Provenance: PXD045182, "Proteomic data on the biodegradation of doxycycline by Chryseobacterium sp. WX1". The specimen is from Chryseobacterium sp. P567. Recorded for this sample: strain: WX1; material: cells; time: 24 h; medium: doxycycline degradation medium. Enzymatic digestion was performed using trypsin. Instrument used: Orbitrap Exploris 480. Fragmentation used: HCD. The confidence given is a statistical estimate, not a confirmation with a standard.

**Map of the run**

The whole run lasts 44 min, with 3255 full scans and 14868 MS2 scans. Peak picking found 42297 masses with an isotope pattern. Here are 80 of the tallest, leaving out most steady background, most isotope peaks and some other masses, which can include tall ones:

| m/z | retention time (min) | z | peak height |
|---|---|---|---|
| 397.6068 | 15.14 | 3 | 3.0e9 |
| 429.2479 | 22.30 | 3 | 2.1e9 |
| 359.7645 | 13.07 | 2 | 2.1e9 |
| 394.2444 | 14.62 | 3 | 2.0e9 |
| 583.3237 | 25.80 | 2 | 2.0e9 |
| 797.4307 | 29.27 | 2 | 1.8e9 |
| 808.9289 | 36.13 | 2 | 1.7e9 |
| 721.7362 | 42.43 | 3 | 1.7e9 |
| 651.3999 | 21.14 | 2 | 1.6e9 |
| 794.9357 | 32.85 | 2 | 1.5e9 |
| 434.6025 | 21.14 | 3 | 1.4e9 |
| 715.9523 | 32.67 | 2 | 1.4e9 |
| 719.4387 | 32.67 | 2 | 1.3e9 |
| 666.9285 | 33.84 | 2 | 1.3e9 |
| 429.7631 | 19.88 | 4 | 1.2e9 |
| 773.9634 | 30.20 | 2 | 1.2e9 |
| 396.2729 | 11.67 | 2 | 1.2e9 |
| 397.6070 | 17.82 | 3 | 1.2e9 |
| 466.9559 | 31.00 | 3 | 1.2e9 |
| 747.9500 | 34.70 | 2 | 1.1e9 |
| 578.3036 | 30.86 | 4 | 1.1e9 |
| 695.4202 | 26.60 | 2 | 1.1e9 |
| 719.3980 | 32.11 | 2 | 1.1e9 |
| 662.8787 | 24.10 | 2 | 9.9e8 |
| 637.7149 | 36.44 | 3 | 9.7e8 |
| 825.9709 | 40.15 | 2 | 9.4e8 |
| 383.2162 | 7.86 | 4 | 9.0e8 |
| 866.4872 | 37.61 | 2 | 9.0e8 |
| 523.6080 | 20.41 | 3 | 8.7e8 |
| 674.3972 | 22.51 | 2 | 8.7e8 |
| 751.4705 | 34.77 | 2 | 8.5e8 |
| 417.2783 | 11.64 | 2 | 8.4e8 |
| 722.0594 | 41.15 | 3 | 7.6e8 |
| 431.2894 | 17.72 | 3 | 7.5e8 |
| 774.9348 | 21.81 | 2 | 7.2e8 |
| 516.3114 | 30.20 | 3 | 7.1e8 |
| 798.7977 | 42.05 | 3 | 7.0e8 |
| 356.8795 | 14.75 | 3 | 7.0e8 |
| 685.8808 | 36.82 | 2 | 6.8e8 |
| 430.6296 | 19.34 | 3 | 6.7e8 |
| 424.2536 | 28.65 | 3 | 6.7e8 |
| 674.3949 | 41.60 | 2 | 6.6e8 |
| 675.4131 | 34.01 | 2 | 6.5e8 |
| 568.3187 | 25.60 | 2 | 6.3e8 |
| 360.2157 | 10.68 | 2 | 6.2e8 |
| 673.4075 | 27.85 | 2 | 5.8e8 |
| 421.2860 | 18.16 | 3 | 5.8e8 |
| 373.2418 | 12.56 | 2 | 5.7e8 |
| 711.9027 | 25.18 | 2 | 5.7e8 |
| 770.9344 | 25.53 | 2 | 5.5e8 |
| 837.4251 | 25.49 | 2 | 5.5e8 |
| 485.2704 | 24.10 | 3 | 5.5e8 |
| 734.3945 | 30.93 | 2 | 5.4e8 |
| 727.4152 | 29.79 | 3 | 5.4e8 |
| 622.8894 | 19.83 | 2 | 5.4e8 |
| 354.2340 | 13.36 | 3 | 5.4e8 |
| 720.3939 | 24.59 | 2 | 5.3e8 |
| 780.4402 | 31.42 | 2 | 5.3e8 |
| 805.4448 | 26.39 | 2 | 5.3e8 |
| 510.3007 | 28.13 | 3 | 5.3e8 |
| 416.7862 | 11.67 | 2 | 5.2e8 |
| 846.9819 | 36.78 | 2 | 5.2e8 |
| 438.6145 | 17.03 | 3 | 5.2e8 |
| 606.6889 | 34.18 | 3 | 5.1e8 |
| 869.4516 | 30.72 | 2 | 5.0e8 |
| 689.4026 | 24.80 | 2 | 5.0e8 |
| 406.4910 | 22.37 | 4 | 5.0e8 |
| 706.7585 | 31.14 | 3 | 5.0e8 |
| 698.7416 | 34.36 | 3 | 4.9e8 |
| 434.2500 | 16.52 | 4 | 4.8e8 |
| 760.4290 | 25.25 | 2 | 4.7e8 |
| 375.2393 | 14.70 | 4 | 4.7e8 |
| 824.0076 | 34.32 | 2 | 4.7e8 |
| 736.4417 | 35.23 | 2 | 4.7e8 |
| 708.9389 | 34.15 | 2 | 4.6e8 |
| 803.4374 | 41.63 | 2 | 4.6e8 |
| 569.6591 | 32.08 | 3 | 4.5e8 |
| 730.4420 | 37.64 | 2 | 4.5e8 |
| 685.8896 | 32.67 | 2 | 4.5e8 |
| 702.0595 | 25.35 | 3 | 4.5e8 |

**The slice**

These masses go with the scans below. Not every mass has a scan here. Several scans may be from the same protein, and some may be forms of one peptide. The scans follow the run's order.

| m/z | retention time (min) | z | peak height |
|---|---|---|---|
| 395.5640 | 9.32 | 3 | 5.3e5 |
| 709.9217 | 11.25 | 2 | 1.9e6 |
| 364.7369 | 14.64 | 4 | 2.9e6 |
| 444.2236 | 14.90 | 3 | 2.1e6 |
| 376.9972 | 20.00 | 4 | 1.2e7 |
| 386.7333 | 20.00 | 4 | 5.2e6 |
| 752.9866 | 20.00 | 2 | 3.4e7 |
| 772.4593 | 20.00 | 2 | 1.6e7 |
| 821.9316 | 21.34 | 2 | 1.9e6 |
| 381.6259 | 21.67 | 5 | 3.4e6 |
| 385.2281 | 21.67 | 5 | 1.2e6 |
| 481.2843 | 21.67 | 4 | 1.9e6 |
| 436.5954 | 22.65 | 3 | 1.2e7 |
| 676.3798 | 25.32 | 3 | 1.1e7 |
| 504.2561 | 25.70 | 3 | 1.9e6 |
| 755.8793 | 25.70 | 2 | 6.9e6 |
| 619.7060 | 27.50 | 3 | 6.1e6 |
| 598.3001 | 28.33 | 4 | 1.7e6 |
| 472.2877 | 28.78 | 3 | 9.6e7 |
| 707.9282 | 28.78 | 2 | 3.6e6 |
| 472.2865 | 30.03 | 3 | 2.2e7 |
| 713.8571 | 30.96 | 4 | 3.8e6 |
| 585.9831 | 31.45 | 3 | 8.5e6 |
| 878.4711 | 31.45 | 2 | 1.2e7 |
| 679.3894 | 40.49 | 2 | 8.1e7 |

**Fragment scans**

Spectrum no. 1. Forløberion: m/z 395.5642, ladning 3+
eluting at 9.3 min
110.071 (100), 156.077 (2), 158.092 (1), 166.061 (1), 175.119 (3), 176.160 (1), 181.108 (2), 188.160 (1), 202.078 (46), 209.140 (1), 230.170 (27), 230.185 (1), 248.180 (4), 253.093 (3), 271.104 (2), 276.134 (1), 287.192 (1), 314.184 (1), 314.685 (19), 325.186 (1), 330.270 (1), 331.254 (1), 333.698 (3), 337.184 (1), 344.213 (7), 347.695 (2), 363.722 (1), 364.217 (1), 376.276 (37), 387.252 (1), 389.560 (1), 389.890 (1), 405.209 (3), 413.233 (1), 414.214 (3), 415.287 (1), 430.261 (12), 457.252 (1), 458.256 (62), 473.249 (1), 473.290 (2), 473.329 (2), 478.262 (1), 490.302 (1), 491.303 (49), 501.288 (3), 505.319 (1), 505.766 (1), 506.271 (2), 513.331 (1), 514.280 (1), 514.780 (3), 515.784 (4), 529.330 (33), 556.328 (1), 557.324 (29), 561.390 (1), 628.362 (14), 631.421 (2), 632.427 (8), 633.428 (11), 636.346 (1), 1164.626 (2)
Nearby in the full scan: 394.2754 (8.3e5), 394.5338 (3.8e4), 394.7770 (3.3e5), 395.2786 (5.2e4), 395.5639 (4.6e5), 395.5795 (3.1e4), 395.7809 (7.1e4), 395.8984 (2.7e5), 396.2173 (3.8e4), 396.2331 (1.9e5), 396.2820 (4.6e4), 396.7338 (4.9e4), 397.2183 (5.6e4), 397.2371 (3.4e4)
Suggested sequence: [+229.1629]-GGNVHDK[+229.1629] (99%)
Protein: Tricorn protease homolog (EU348_13715, A0A411DP80, Chryseobacterium indologenes)
Fragment annotation:
immonium H	110.071
whole tag	230.170
int HD	253.093
b1	287.192
y3^2	314.685
b2	344.213
b5^2	347.695
y4^2	364.217
y1	376.276
p-H2O^3	389.560
p-NH3^3	389.890
b6^2	405.209
a3	430.261
b3	458.256
y2-H2O	473.290
y2	491.303
a4	529.330
b4	557.324
y3	628.362

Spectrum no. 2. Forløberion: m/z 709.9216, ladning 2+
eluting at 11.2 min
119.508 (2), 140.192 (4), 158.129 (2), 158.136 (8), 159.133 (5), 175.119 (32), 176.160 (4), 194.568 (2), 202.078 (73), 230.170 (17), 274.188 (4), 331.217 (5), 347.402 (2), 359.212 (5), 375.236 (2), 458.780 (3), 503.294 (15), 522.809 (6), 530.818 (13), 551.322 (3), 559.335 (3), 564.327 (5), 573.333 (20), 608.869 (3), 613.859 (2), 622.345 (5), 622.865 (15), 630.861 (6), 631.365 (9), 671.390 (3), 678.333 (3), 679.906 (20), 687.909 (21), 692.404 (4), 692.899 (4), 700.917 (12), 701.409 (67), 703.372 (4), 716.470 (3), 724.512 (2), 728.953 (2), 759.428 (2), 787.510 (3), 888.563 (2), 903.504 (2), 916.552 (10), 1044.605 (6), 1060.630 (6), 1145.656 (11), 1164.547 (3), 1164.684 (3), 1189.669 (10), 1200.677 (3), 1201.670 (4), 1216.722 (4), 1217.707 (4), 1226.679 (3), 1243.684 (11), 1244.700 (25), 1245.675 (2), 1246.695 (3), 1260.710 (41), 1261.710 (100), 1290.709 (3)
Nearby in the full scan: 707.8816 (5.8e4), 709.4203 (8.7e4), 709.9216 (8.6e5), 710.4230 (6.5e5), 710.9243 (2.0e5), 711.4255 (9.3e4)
Suggested sequence: [+229.1629]-EK[+229.1629]AEQTVR (99%)
Protein: tRNA-2-methylthio-N(6)-dimethylallyladenosine synthase (miaB, A0A411DPD6, Chryseobacterium indologenes)
Fragment annotation:
y1	175.119
whole tag	230.170
y2	274.188
a1	331.217
b1	359.212
y3	375.236
b4^2	458.780
y4	503.294
b5^2	522.809
y7^2	530.818
b6-H2O^2	564.327
b6^2	573.333
b7-H2O^2	613.859
b7^2	622.865
p-H2O^2	700.917
p-NH3^2	701.409
y6	703.372
b2	716.470
b3	787.510
b4	916.552
b5	1044.605
y7	1060.630
b6	1145.656

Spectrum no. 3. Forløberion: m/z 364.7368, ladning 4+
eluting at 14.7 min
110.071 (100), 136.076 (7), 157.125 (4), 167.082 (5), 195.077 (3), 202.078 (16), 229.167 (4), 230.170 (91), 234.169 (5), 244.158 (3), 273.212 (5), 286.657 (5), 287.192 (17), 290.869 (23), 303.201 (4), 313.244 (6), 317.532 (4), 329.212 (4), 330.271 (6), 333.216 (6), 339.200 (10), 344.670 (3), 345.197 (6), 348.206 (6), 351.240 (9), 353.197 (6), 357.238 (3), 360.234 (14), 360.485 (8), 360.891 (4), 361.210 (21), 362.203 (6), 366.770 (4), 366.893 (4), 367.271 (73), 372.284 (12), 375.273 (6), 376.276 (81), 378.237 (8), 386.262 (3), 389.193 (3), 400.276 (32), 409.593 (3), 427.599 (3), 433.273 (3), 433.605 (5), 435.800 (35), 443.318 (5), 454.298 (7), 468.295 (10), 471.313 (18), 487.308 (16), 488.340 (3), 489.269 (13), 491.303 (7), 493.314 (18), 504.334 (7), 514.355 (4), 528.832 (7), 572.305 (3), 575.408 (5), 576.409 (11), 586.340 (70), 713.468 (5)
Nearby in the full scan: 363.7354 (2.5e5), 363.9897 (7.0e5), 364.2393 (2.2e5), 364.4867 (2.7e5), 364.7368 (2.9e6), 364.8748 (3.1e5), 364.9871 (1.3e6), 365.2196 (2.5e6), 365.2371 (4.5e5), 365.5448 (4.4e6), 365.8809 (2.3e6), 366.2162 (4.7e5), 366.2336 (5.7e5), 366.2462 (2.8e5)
Suggested sequence: [+229.1629]-GLADHK[+229.1629]K[+229.1629] (99%)
Protein: LysM peptidoglycan-binding domain-containing protein (EU348_16130, A0A411DQH9, Chryseobacterium indologenes)
Fragment annotation:
immonium H	110.071
whole tag	230.170
b1	287.192
y3^3	290.869
y4^3	329.212
b5-H2O^2	353.197
p-H2O^4	360.234
p-H2O^4 M+1	360.485
b6^3	360.891
b5^2	362.203
y2^2	367.271
a2	372.284
y1	376.276
b2	400.276
y3^2	435.800
a3	443.318
b3	471.313
y4^2	493.314
y5^2	528.832
b4	586.340

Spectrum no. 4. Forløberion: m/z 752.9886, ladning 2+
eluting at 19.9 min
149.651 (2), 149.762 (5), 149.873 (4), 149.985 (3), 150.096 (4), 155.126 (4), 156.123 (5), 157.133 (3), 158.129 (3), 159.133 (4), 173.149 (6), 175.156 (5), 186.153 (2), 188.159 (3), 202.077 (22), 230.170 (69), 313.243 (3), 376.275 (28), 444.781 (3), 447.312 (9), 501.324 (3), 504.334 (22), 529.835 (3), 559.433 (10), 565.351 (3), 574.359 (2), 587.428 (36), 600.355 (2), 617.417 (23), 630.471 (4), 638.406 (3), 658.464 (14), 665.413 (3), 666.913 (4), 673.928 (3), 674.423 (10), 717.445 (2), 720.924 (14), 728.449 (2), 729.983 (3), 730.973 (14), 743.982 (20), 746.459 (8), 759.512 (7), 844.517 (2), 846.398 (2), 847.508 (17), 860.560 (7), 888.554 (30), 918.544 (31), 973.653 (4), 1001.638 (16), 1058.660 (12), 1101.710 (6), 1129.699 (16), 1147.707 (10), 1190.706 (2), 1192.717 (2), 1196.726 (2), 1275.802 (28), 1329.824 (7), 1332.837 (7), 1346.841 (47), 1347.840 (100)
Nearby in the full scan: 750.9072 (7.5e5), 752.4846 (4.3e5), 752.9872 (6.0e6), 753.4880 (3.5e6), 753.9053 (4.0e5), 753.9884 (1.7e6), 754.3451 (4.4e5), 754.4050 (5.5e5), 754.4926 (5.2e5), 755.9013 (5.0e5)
Suggested sequence: [+229.1629]-K[+229.1629]ATELGAK[+229.1629] (99%)
Protein: Glutamate dehydrogenase (EU348_18330, A0A411DRP5, Chryseobacterium indologenes)
Fragment annotation:
whole tag	230.170
y1	376.275
b4^2	444.781
y2	447.312
b5^2	501.324
y3	504.334
b6^2	529.835
a1	559.433
b7^2	565.351
b1	587.428
y4	617.417
a2	630.471
b2	658.464
y5-H2O	728.449
p-H2O^2	743.982
y5	746.459
b3	759.512
y6	847.508
a4	860.560
b4	888.554
y7	918.544
b5	1001.638
b6	1058.660
b7	1129.699

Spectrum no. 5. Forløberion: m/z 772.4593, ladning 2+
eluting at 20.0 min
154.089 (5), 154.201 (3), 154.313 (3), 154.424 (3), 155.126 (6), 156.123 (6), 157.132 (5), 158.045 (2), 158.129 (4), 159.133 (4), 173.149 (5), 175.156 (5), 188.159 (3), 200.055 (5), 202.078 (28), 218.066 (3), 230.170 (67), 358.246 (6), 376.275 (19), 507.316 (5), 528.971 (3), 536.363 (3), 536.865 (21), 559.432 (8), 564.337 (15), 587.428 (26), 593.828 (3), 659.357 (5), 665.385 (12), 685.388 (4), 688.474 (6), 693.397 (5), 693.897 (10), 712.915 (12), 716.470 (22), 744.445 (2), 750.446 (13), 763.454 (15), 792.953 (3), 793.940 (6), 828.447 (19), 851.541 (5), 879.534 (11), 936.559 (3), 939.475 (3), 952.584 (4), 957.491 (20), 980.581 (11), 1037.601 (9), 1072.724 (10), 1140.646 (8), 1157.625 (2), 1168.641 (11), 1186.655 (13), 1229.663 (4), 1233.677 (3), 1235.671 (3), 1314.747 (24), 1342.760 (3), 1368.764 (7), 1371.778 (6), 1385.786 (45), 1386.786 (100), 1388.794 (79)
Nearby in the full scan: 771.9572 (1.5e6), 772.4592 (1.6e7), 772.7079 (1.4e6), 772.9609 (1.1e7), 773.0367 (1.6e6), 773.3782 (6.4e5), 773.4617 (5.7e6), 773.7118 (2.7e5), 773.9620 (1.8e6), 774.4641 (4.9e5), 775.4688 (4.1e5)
Suggested sequence: [+229.1629]-K[+229.1629]EYTGMK[+229.1629] (99%)
Protein: Glutamate dehydrogenase (EU348_18330, A0A411DRP5, Chryseobacterium indologenes)
Fragment annotation:
whole tag	230.170
y1	376.275
y2	507.316
a1	559.432
y3	564.337
b1	587.428
y4	665.385
a2	688.474
b2	716.470
p-H2O^2	763.454
y5	828.447
a3	851.541
b3	879.534
y6-H2O	939.475
a4	952.584
y6	957.491
b4	980.581
b5	1037.601
a6	1140.646
b6	1168.641

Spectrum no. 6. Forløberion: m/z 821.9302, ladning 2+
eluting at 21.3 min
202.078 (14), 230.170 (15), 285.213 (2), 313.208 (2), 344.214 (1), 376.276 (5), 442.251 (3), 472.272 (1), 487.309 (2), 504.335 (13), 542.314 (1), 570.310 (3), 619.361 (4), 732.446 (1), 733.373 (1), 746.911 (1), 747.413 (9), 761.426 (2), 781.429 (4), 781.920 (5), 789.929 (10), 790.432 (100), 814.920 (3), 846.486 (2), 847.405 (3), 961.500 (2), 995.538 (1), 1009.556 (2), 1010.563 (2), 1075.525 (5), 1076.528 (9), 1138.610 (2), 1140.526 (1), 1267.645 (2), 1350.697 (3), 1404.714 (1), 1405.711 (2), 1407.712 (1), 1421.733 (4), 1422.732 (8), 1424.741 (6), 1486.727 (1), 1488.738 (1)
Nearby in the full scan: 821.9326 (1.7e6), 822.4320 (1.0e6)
Suggested sequence: [+229.1629]-M[+15.9949]EQYNIDQK[+229.1629] (90%)
Protein: Glutamate dehydrogenase (EU348_18330, A0A411DRP5, Chryseobacterium indologenes)
Fragment annotation:
whole tag	230.170
y1	376.276
b2-CH4SO	442.251
y2-NH3	487.309
y2	504.335
b3-CH4SO	570.310
y3	619.361
y4	732.446
b4-CH4SO	733.373
p-CH4SO^2	789.929
y5	846.486
y6	1009.556
y6 M+1	1010.563
b7-CH4SO	1075.525

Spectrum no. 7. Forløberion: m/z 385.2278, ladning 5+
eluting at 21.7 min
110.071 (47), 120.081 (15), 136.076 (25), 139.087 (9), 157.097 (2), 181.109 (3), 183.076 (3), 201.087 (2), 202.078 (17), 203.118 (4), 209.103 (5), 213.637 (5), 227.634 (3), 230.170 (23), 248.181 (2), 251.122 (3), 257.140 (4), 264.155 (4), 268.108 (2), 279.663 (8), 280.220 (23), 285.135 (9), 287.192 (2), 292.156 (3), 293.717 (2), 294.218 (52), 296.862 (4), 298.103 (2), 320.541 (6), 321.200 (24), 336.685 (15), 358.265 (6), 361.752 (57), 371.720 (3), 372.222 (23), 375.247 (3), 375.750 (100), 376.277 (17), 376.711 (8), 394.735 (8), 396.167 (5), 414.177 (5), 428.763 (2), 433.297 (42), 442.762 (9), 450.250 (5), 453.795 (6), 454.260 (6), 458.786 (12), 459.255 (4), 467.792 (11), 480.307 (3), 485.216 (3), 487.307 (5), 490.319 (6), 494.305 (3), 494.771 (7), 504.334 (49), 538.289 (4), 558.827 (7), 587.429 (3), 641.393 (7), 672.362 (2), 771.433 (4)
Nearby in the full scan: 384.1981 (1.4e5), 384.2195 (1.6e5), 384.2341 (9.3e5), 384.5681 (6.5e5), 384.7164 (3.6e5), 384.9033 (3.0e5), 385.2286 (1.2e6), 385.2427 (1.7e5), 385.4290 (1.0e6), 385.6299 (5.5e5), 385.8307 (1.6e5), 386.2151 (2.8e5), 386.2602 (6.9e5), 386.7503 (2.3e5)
Suggested sequence: [+229.1629]-K[+229.1629]YPSAEFHAGK[+229.1629] (99%)
Protein: Glutamate dehydrogenase (EU348_18330, A0A411DRP5, Chryseobacterium indologenes)
Fragment annotation:
immonium H	110.071
immonium F	120.081
immonium Y	136.076
int HA-CO	181.109
int AE-H2O	183.076
int AE	201.087
int HA	209.103
whole tag	230.170
int FH-CO	257.140
int FH	285.135
b1^2	294.218
y4^2	321.200
y1-H2O	358.265
b2^2	375.750
y1	376.277
y5^2	394.735
int EFH-H2O	396.167
int EFH	414.177
y2	433.297
y6-H2O^2	450.250
b4-H2O^2	458.786
y6^2	459.255
b4^2	467.792
int AEFH	485.216
y3-NH3	487.307
b5-H2O^2	494.305
y7^2	494.771
y3	504.334
y8^2	538.289
b6-H2O^2	558.827
b1	587.429
y4	641.393
y5-NH3	771.433

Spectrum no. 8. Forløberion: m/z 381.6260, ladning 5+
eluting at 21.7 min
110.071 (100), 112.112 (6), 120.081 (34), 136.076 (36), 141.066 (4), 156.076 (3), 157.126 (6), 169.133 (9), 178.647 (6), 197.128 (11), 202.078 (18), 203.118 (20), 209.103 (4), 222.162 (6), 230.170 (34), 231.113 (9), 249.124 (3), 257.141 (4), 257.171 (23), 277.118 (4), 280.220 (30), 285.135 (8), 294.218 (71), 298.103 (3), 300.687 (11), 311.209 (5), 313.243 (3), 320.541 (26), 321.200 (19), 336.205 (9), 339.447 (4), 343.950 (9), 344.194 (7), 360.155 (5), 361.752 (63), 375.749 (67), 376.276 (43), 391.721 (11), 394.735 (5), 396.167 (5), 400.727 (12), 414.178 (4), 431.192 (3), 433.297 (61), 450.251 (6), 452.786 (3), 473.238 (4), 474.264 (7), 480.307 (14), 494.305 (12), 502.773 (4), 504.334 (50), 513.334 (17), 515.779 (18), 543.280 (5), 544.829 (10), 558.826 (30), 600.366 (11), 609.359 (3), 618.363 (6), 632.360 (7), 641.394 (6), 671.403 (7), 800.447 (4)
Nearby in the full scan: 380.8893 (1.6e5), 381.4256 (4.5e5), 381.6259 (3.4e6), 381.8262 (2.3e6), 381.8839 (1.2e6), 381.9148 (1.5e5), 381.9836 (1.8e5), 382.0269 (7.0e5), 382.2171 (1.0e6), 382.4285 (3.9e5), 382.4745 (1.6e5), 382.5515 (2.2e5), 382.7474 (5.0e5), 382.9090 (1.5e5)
Against scan 7, the neutral mass is about 18.01 Da lighter. Recurring here: that scan's b1^2, b2^2, y1, y2, y3, y4, y4^2 and y5^2.
Suggested sequence: [+229.1629]-K[+229.1629]YPS[-18.0106]AEFHAGK[+229.1629] (75%); [+229.1629]-K[+229.1629]YPSAE[-18.0106]FHAGK[+229.1629] (10%)
Protein: Glutamate dehydrogenase (EU348_18330, A0A411DRP5, Chryseobacterium indologenes)
Fragment annotation (top candidate):
immonium H	110.071
immonium F	120.081
immonium Y	136.076
int S[-18.0106]A	141.066
int HA	209.103
whole tag	230.170
int EF-CO	249.124
int FH-CO	257.141
int EF	277.118
int FH	285.135
b1^2	294.218
y4^2	321.200
b2^2	375.749
y1	376.276
y5^2	394.735
int EFH-H2O	396.167
int EFH	414.178
y2	433.297
y6-H2O^2	450.251
b5^2	494.305
y3	504.334
b6^2	558.826
b7^2	632.360
y4	641.394

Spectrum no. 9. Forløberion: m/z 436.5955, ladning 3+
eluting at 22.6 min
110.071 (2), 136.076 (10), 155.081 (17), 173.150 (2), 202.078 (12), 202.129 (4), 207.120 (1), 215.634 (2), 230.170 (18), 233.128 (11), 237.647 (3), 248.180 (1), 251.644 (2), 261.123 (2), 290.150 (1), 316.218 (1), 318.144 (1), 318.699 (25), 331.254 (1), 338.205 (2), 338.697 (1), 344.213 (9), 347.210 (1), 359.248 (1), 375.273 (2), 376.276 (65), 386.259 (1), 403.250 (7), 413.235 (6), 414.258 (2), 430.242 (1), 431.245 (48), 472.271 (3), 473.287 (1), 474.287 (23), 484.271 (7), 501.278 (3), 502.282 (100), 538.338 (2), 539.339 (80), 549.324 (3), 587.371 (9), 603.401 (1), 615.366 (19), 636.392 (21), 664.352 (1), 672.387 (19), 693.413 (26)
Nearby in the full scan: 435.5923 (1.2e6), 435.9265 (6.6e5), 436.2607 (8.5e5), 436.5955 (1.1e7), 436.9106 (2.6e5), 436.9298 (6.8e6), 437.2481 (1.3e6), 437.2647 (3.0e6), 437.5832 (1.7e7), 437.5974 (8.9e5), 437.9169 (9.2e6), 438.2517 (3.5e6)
Suggested sequence: [+229.1629]-NSAIGPYK[+229.1629] (99%)
Protein: Glutamate dehydrogenase (EU348_18330, A0A411DRP5, Chryseobacterium indologenes)
Fragment annotation:
immonium Y	136.076
int GP	155.081
whole tag	230.170
int PY-CO	233.128
int PY	261.123
a1	316.218
int GPY	318.144
y3^2	318.699
y4-NH3^2	338.697
b1	344.213
y4^2	347.210
y1-NH3	359.248
y1	376.276
a2	403.250
b2-H2O	413.235
b2	431.245
a3	474.287
b3-H2O	484.271
b3	502.282
y2	539.339
a4	587.371
b4	615.366
y3	636.392
b5	672.387
y4	693.413

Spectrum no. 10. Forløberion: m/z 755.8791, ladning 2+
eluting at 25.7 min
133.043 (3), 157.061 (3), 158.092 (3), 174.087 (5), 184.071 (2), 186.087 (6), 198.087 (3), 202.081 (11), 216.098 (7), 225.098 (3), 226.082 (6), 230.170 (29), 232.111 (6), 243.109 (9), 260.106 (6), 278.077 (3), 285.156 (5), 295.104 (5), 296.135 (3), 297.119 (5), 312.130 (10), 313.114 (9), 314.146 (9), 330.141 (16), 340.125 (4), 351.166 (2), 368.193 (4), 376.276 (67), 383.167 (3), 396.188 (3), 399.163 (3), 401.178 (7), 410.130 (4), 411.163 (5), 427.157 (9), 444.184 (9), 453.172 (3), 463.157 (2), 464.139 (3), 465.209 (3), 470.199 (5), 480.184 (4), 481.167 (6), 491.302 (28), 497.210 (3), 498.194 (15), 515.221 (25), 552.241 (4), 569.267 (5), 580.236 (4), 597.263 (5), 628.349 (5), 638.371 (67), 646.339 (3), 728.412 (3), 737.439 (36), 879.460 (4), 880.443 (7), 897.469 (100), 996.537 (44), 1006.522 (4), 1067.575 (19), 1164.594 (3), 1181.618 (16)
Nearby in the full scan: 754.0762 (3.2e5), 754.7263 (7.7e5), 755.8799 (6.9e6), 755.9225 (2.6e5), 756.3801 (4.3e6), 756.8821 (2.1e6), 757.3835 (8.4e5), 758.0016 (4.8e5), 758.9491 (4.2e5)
Suggested sequence: NSQNAVC[+57.0215]VFDK[+229.1629] (99%)
Protein: tRNA-2-methylthio-N(6)-dimethylallyladenosine synthase (miaB, A0A411DPD6, Chryseobacterium indologenes)
Fragment annotation:
immonium C(cam)	133.043
int NA-CO	158.092
a2	174.087
b2-H2O	184.071
int NA	186.087
int SQ-H2O	198.087
b2	202.081
int SQ	216.098
whole tag	230.170
int VC[+57.0215]-CO	232.111
int QN	243.109
int VC[+57.0215]	260.106
int NAV	285.156
b3-H2O	312.130
b3-NH3	313.114
int QNA	314.146
b3	330.141
y1	376.276
int SQNA	401.178
b4-NH3	427.157
b4	444.184
y2	491.302
b5-H2O	497.210
b5-NH3	498.194
b5	515.221
b6-NH3	597.263
y3	638.371
y9-H2O^2	646.339
y4	737.439
y5-H2O	879.460
y5-NH3	880.443
y5	897.469
y6	996.537
y7	1067.575
y8-NH3	1164.594
y8	1181.618

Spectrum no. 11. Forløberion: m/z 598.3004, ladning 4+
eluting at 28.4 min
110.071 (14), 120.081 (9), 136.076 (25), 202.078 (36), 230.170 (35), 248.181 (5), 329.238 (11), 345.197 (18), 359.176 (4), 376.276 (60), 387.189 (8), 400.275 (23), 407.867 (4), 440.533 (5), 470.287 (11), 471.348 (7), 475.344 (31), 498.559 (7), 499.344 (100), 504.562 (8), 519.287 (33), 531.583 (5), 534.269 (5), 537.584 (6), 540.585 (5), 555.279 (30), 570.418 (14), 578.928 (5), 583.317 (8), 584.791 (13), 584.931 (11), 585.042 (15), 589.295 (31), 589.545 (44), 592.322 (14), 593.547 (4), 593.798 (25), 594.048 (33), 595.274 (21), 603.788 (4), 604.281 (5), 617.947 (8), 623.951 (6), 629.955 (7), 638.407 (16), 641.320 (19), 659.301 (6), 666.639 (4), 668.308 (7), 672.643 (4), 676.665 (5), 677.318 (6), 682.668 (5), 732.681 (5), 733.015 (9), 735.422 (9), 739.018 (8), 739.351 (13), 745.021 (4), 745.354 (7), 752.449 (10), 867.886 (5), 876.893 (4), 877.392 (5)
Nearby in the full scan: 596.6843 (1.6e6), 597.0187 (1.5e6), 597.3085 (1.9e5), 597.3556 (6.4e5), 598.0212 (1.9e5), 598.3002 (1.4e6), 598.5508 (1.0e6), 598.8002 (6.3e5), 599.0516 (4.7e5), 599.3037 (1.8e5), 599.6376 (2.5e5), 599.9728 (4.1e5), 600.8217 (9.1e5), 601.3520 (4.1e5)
Suggested sequence: not identified

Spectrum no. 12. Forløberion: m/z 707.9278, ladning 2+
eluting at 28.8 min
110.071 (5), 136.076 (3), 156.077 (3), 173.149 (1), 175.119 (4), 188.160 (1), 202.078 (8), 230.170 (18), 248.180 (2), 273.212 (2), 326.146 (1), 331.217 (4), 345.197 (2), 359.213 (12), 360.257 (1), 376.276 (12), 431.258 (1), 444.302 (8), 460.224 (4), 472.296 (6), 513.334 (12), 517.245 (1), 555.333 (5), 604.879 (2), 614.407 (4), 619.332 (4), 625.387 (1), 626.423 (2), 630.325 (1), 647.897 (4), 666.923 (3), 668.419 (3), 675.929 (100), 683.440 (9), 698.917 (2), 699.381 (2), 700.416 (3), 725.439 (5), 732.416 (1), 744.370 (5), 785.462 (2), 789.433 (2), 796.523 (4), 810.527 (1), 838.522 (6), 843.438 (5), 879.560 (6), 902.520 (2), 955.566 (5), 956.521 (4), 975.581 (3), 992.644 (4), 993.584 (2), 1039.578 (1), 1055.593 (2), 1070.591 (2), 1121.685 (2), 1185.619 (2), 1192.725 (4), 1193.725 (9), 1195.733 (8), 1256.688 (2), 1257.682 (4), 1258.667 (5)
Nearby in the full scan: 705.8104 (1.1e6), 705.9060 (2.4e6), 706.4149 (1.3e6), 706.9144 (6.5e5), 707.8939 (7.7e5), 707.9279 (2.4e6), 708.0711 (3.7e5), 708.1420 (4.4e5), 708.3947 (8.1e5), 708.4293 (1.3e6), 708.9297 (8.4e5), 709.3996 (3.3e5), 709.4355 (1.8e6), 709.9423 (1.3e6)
Suggested sequence: [+229.1629]-EIM[+15.9949]IGIHK[+229.1629] (99%)
Protein: Glutamate dehydrogenase (EU348_18330, A0A411DRP5, Chryseobacterium indologenes)
Fragment annotation:
immonium H	110.071
whole tag	230.170
a1	331.217
b1	359.213
y1	376.276
a2	444.302
b2	472.296
y2	513.334
b3-CH4SO	555.333
b3	619.332
y3	626.423
b4-CH4SO	668.419
p-CH4SO^2	675.929
y4	683.440
p-H2O^2	698.917
b5-CH4SO	725.439
b4	732.416
b5	789.433
y5	796.523
b6-CH4SO	838.522
y6-CH4SO	879.560
b6	902.520
b7-CH4SO	975.581
y7-CH4SO	992.644
b7	1039.578

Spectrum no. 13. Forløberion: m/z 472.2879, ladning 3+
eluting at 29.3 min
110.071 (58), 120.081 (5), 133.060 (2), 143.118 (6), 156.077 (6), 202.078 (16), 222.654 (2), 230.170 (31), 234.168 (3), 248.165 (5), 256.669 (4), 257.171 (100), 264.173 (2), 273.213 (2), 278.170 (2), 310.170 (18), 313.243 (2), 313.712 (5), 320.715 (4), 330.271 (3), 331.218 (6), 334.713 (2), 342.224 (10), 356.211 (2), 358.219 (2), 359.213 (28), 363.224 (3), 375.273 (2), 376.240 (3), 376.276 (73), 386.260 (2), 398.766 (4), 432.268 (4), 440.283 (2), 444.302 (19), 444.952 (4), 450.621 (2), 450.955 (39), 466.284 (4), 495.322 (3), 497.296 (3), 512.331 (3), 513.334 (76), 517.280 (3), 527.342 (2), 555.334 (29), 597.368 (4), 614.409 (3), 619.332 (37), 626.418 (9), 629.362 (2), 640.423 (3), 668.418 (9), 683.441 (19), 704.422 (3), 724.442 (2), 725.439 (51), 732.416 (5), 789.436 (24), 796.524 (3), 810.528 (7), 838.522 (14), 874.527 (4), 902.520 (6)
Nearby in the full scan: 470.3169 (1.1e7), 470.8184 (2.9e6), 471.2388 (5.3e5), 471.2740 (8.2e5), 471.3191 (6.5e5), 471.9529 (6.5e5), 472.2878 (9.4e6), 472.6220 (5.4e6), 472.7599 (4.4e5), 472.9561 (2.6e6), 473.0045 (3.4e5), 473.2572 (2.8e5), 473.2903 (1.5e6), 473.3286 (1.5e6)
Same neutral mass as scan 12, at another charge. Shared peaks include scan 12's b4, b5, b6, y1, y2, y3, y4 and y5.
Suggested sequence: [+229.1629]-EIM[+15.9949]IGIHK[+229.1629] (99%)
Protein: Glutamate dehydrogenase (EU348_18330, A0A411DRP5, Chryseobacterium indologenes)
Fragment annotation:
immonium H	110.071
whole tag	230.170
y2^2	257.171
y3^2	313.712
a1	331.218
y4^2	342.224
b1	359.213
y1	376.276
y5^2	398.766
a2	444.302
p-CH4SO^3	450.955
p-H2O^3	466.284
y2-H2O	495.322
y2	513.334
b3-CH4SO	555.334
b3	619.332
y3	626.418
b4-CH4SO	668.418
y4	683.441
a4	704.422
b5-CH4SO	725.439
b4	732.416
b5	789.436
y5	796.524
b6-CH4SO	838.522
a6	874.527
b6	902.520

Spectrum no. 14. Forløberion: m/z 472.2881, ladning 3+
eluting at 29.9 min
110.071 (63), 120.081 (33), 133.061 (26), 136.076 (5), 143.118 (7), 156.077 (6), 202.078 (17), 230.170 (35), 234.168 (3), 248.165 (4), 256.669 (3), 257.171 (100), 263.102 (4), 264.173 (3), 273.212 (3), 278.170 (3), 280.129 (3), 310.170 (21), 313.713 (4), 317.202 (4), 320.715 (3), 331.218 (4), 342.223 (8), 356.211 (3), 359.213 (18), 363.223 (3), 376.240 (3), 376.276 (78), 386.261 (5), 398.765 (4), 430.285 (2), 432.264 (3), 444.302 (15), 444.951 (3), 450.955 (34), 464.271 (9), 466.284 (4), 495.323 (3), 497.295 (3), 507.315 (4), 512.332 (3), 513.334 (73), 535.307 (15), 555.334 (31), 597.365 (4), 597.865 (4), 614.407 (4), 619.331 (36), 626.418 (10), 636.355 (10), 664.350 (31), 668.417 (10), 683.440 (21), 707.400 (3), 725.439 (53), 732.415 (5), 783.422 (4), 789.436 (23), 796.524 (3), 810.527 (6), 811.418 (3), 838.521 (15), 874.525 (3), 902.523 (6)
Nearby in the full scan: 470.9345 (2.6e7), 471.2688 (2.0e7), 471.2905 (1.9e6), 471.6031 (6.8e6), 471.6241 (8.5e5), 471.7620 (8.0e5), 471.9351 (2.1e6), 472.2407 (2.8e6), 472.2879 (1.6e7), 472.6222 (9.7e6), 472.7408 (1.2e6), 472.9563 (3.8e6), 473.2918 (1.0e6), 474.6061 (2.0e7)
Same precursor as scan 13. Shared peaks include that scan's y2, y2^2, y3, y3^2, y4, y4^2, y5 and y5^2.
Suggested sequence: [+229.1629]-EIM[+15.9949]IGIHK[+229.1629] (99%)
Protein: Glutamate dehydrogenase (EU348_18330, A0A411DRP5, Chryseobacterium indologenes)
Fragment annotation:
immonium H	110.071
whole tag	230.170
y2^2	257.171
y3^2	313.713
a1	331.218
y4^2	342.223
b1	359.213
y1	376.276
y5^2	398.765
a2	444.302
p-CH4SO^3	450.955
p-H2O^3	466.284
y2-H2O	495.323
y2	513.334
b3-CH4SO	555.334
b3	619.331
y3	626.418
b4-CH4SO	668.417
y4	683.440
b5-CH4SO	725.439
b4	732.415
b5	789.436
y5	796.524
b6-CH4SO	838.521
a6	874.525
b6	902.523

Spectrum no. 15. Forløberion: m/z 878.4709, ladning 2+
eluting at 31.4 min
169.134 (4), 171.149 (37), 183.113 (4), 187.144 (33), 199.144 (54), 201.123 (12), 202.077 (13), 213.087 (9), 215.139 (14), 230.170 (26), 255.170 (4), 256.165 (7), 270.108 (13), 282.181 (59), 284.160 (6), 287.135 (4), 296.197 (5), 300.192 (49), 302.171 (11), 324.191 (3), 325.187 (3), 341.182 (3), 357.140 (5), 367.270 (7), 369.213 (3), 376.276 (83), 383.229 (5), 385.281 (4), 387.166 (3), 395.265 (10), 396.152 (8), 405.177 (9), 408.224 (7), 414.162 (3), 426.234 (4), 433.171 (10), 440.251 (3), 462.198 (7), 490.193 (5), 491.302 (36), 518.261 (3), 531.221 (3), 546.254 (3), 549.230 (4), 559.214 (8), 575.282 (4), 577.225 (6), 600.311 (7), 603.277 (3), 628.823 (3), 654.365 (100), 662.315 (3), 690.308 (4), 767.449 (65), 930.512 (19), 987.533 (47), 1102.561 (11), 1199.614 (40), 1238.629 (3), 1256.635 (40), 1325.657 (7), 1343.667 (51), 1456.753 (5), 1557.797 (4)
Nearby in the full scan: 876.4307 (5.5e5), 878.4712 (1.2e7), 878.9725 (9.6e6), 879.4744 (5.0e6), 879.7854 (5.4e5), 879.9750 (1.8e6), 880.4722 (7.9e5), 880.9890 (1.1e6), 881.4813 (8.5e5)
Suggested sequence: VVTISGPDGYIYDK[+229.1629] (99%)
Protein: Glutamate dehydrogenase (EU348_18330, A0A411DRP5, Chryseobacterium indologenes)
Fragment annotation:
a2	171.149
int VT-H2O	183.113
int TI-CO	187.144
b2	199.144
int VT	201.123
int PD	213.087
int TI	215.139
whole tag	230.170
int GPD	270.108
b3-H2O	282.181
int TIS-H2O	284.160
b3	300.192
int TIS	302.171
int SGPD	357.140
y1	376.276
b4-H2O	395.265
int PDGY	433.171
y2	491.302
int PDGYI	546.254
y8^2	600.311
y9^2	628.823
y3	654.365
y4	767.449
y5	930.512
y6	987.533
y8	1199.614
y9-H2O	1238.629
y9	1256.635
y10-H2O	1325.657
y10	1343.667
y11	1456.753
y12	1557.797

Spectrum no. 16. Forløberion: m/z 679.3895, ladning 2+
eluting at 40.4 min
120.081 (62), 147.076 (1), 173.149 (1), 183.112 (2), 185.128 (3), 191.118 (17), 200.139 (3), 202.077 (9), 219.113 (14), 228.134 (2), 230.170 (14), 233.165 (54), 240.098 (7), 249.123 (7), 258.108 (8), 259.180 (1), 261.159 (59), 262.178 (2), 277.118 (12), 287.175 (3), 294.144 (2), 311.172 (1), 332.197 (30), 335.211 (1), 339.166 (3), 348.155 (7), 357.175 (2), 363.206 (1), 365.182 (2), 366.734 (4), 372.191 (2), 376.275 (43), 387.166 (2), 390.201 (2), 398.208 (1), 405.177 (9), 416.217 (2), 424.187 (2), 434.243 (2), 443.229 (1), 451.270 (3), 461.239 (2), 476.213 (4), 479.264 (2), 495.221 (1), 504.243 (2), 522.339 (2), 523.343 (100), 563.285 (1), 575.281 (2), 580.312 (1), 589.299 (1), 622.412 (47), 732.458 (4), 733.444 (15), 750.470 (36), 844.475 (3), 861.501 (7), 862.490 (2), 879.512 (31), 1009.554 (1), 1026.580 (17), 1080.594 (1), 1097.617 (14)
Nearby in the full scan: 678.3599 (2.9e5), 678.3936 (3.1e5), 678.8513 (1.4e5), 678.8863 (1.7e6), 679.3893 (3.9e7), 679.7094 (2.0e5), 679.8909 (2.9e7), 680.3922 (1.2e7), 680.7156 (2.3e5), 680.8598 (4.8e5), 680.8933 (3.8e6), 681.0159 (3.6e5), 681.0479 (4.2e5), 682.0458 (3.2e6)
Suggested sequence: FLAFEQVFK[+229.1629] (99%)
Protein: Glutamate dehydrogenase (EU348_18330, A0A411DRP5, Chryseobacterium indologenes)
Fragment annotation:
immonium F	120.081
int LA	185.128
int AF-CO	191.118
int QV-CO	200.139
int AF	219.113
int QV	228.134
whole tag	230.170
a2	233.165
int EQ-H2O	240.098
int FE-CO	249.123
int EQ	258.108
b2	261.159
int FE	277.118
b3	332.197
int EQV-H2O	339.166
int AFE	348.155
int EQV	357.175
y1	376.275
int FEQ-H2O	387.166
int FEQ	405.177
a4	451.270
int LAFE	461.239
int AFEQ	476.213
b4	479.264
int FEQV	504.243
y2	523.343
y3	622.412
y4-H2O	732.458
y4-NH3	733.444
y4	750.470
y5-H2O	861.501
y5-NH3	862.490
y5	879.512
y6-NH3	1009.554
y6	1026.580
y7-NH3	1080.594
y7	1097.617

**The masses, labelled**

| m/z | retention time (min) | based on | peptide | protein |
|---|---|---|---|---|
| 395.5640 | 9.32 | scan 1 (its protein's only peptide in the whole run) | [+229.1629]-GGNVHDK[+229.1629] | Tricorn protease homolog (A0A411DP80) (rests on one peptide) |
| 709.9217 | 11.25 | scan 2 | [+229.1629]-EK[+229.1629]AEQTVR | miaB |
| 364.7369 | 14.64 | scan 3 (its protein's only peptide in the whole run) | [+229.1629]-GLADHK[+229.1629]K[+229.1629] | LysM peptidoglycan-binding domain-containing protein (A0A411DQH9) (rests on one peptide) |
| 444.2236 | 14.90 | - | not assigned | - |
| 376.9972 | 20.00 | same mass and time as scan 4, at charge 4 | [+229.1629]-K[+229.1629]ATELGAK[+229.1629] | Glutamate dehydrogenase (A0A411DRP5) |
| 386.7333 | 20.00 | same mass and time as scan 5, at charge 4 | [+229.1629]-K[+229.1629]EYTGMK[+229.1629] | Glutamate dehydrogenase (A0A411DRP5) |
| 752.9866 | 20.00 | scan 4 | [+229.1629]-K[+229.1629]ATELGAK[+229.1629] | Glutamate dehydrogenase (A0A411DRP5) |
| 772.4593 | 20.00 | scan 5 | [+229.1629]-K[+229.1629]EYTGMK[+229.1629] | Glutamate dehydrogenase (A0A411DRP5) |
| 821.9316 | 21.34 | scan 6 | [+229.1629]-M[+15.9949]EQYNIDQK[+229.1629] | Glutamate dehydrogenase (A0A411DRP5) |
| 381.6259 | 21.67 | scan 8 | [+229.1629]-K[+229.1629]YPS[-18.0106]AEFHAGK[+229.1629] (site uncertain) | Glutamate dehydrogenase (A0A411DRP5) |
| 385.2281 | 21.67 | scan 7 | [+229.1629]-K[+229.1629]YPSAEFHAGK[+229.1629] | Glutamate dehydrogenase (A0A411DRP5) |
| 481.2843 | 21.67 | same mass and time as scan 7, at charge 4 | [+229.1629]-K[+229.1629]YPSAEFHAGK[+229.1629] | Glutamate dehydrogenase (A0A411DRP5) |
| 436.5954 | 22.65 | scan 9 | [+229.1629]-NSAIGPYK[+229.1629] | Glutamate dehydrogenase (A0A411DRP5) |
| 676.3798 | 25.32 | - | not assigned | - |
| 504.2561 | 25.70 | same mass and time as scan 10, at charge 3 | NSQNAVC[+57.0215]VFDK[+229.1629] | miaB |
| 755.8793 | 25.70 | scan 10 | NSQNAVC[+57.0215]VFDK[+229.1629] | miaB |
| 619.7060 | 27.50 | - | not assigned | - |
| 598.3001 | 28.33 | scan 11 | not assigned | - |
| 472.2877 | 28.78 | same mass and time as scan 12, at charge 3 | [+229.1629]-EIM[+15.9949]IGIHK[+229.1629] | Glutamate dehydrogenase (A0A411DRP5) |
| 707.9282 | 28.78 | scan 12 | [+229.1629]-EIM[+15.9949]IGIHK[+229.1629] | Glutamate dehydrogenase (A0A411DRP5) |
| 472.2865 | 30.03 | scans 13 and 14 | [+229.1629]-EIM[+15.9949]IGIHK[+229.1629] | Glutamate dehydrogenase (A0A411DRP5) |
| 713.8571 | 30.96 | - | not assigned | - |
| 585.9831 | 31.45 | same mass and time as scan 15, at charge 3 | VVTISGPDGYIYDK[+229.1629] | Glutamate dehydrogenase (A0A411DRP5) |
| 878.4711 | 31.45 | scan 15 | VVTISGPDGYIYDK[+229.1629] | Glutamate dehydrogenase (A0A411DRP5) |
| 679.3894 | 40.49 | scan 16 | FLAFEQVFK[+229.1629] | Glutamate dehydrogenase (A0A411DRP5) |

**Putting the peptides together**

- Scans 2 and 10: 2 peptides of tRNA-2-methylthio-N(6)-dimethylallyladenosine synthase (miaB, A0A411DPD6, Chryseobacterium indologenes). These scans cover residues 74-81 and 440-450 of its 478 residues.
- Scans 4, 5, 6, 7, 8, 9, 12, 13, 14, 15 and 16: 8 peptides of Glutamate dehydrogenase (EU348_18330, A0A411DRP5, Chryseobacterium indologenes). These scans cover residues 1-9, 46-52, 88-95, 111-119, 253-274, 302-312 and 408-415 of its 452 residues.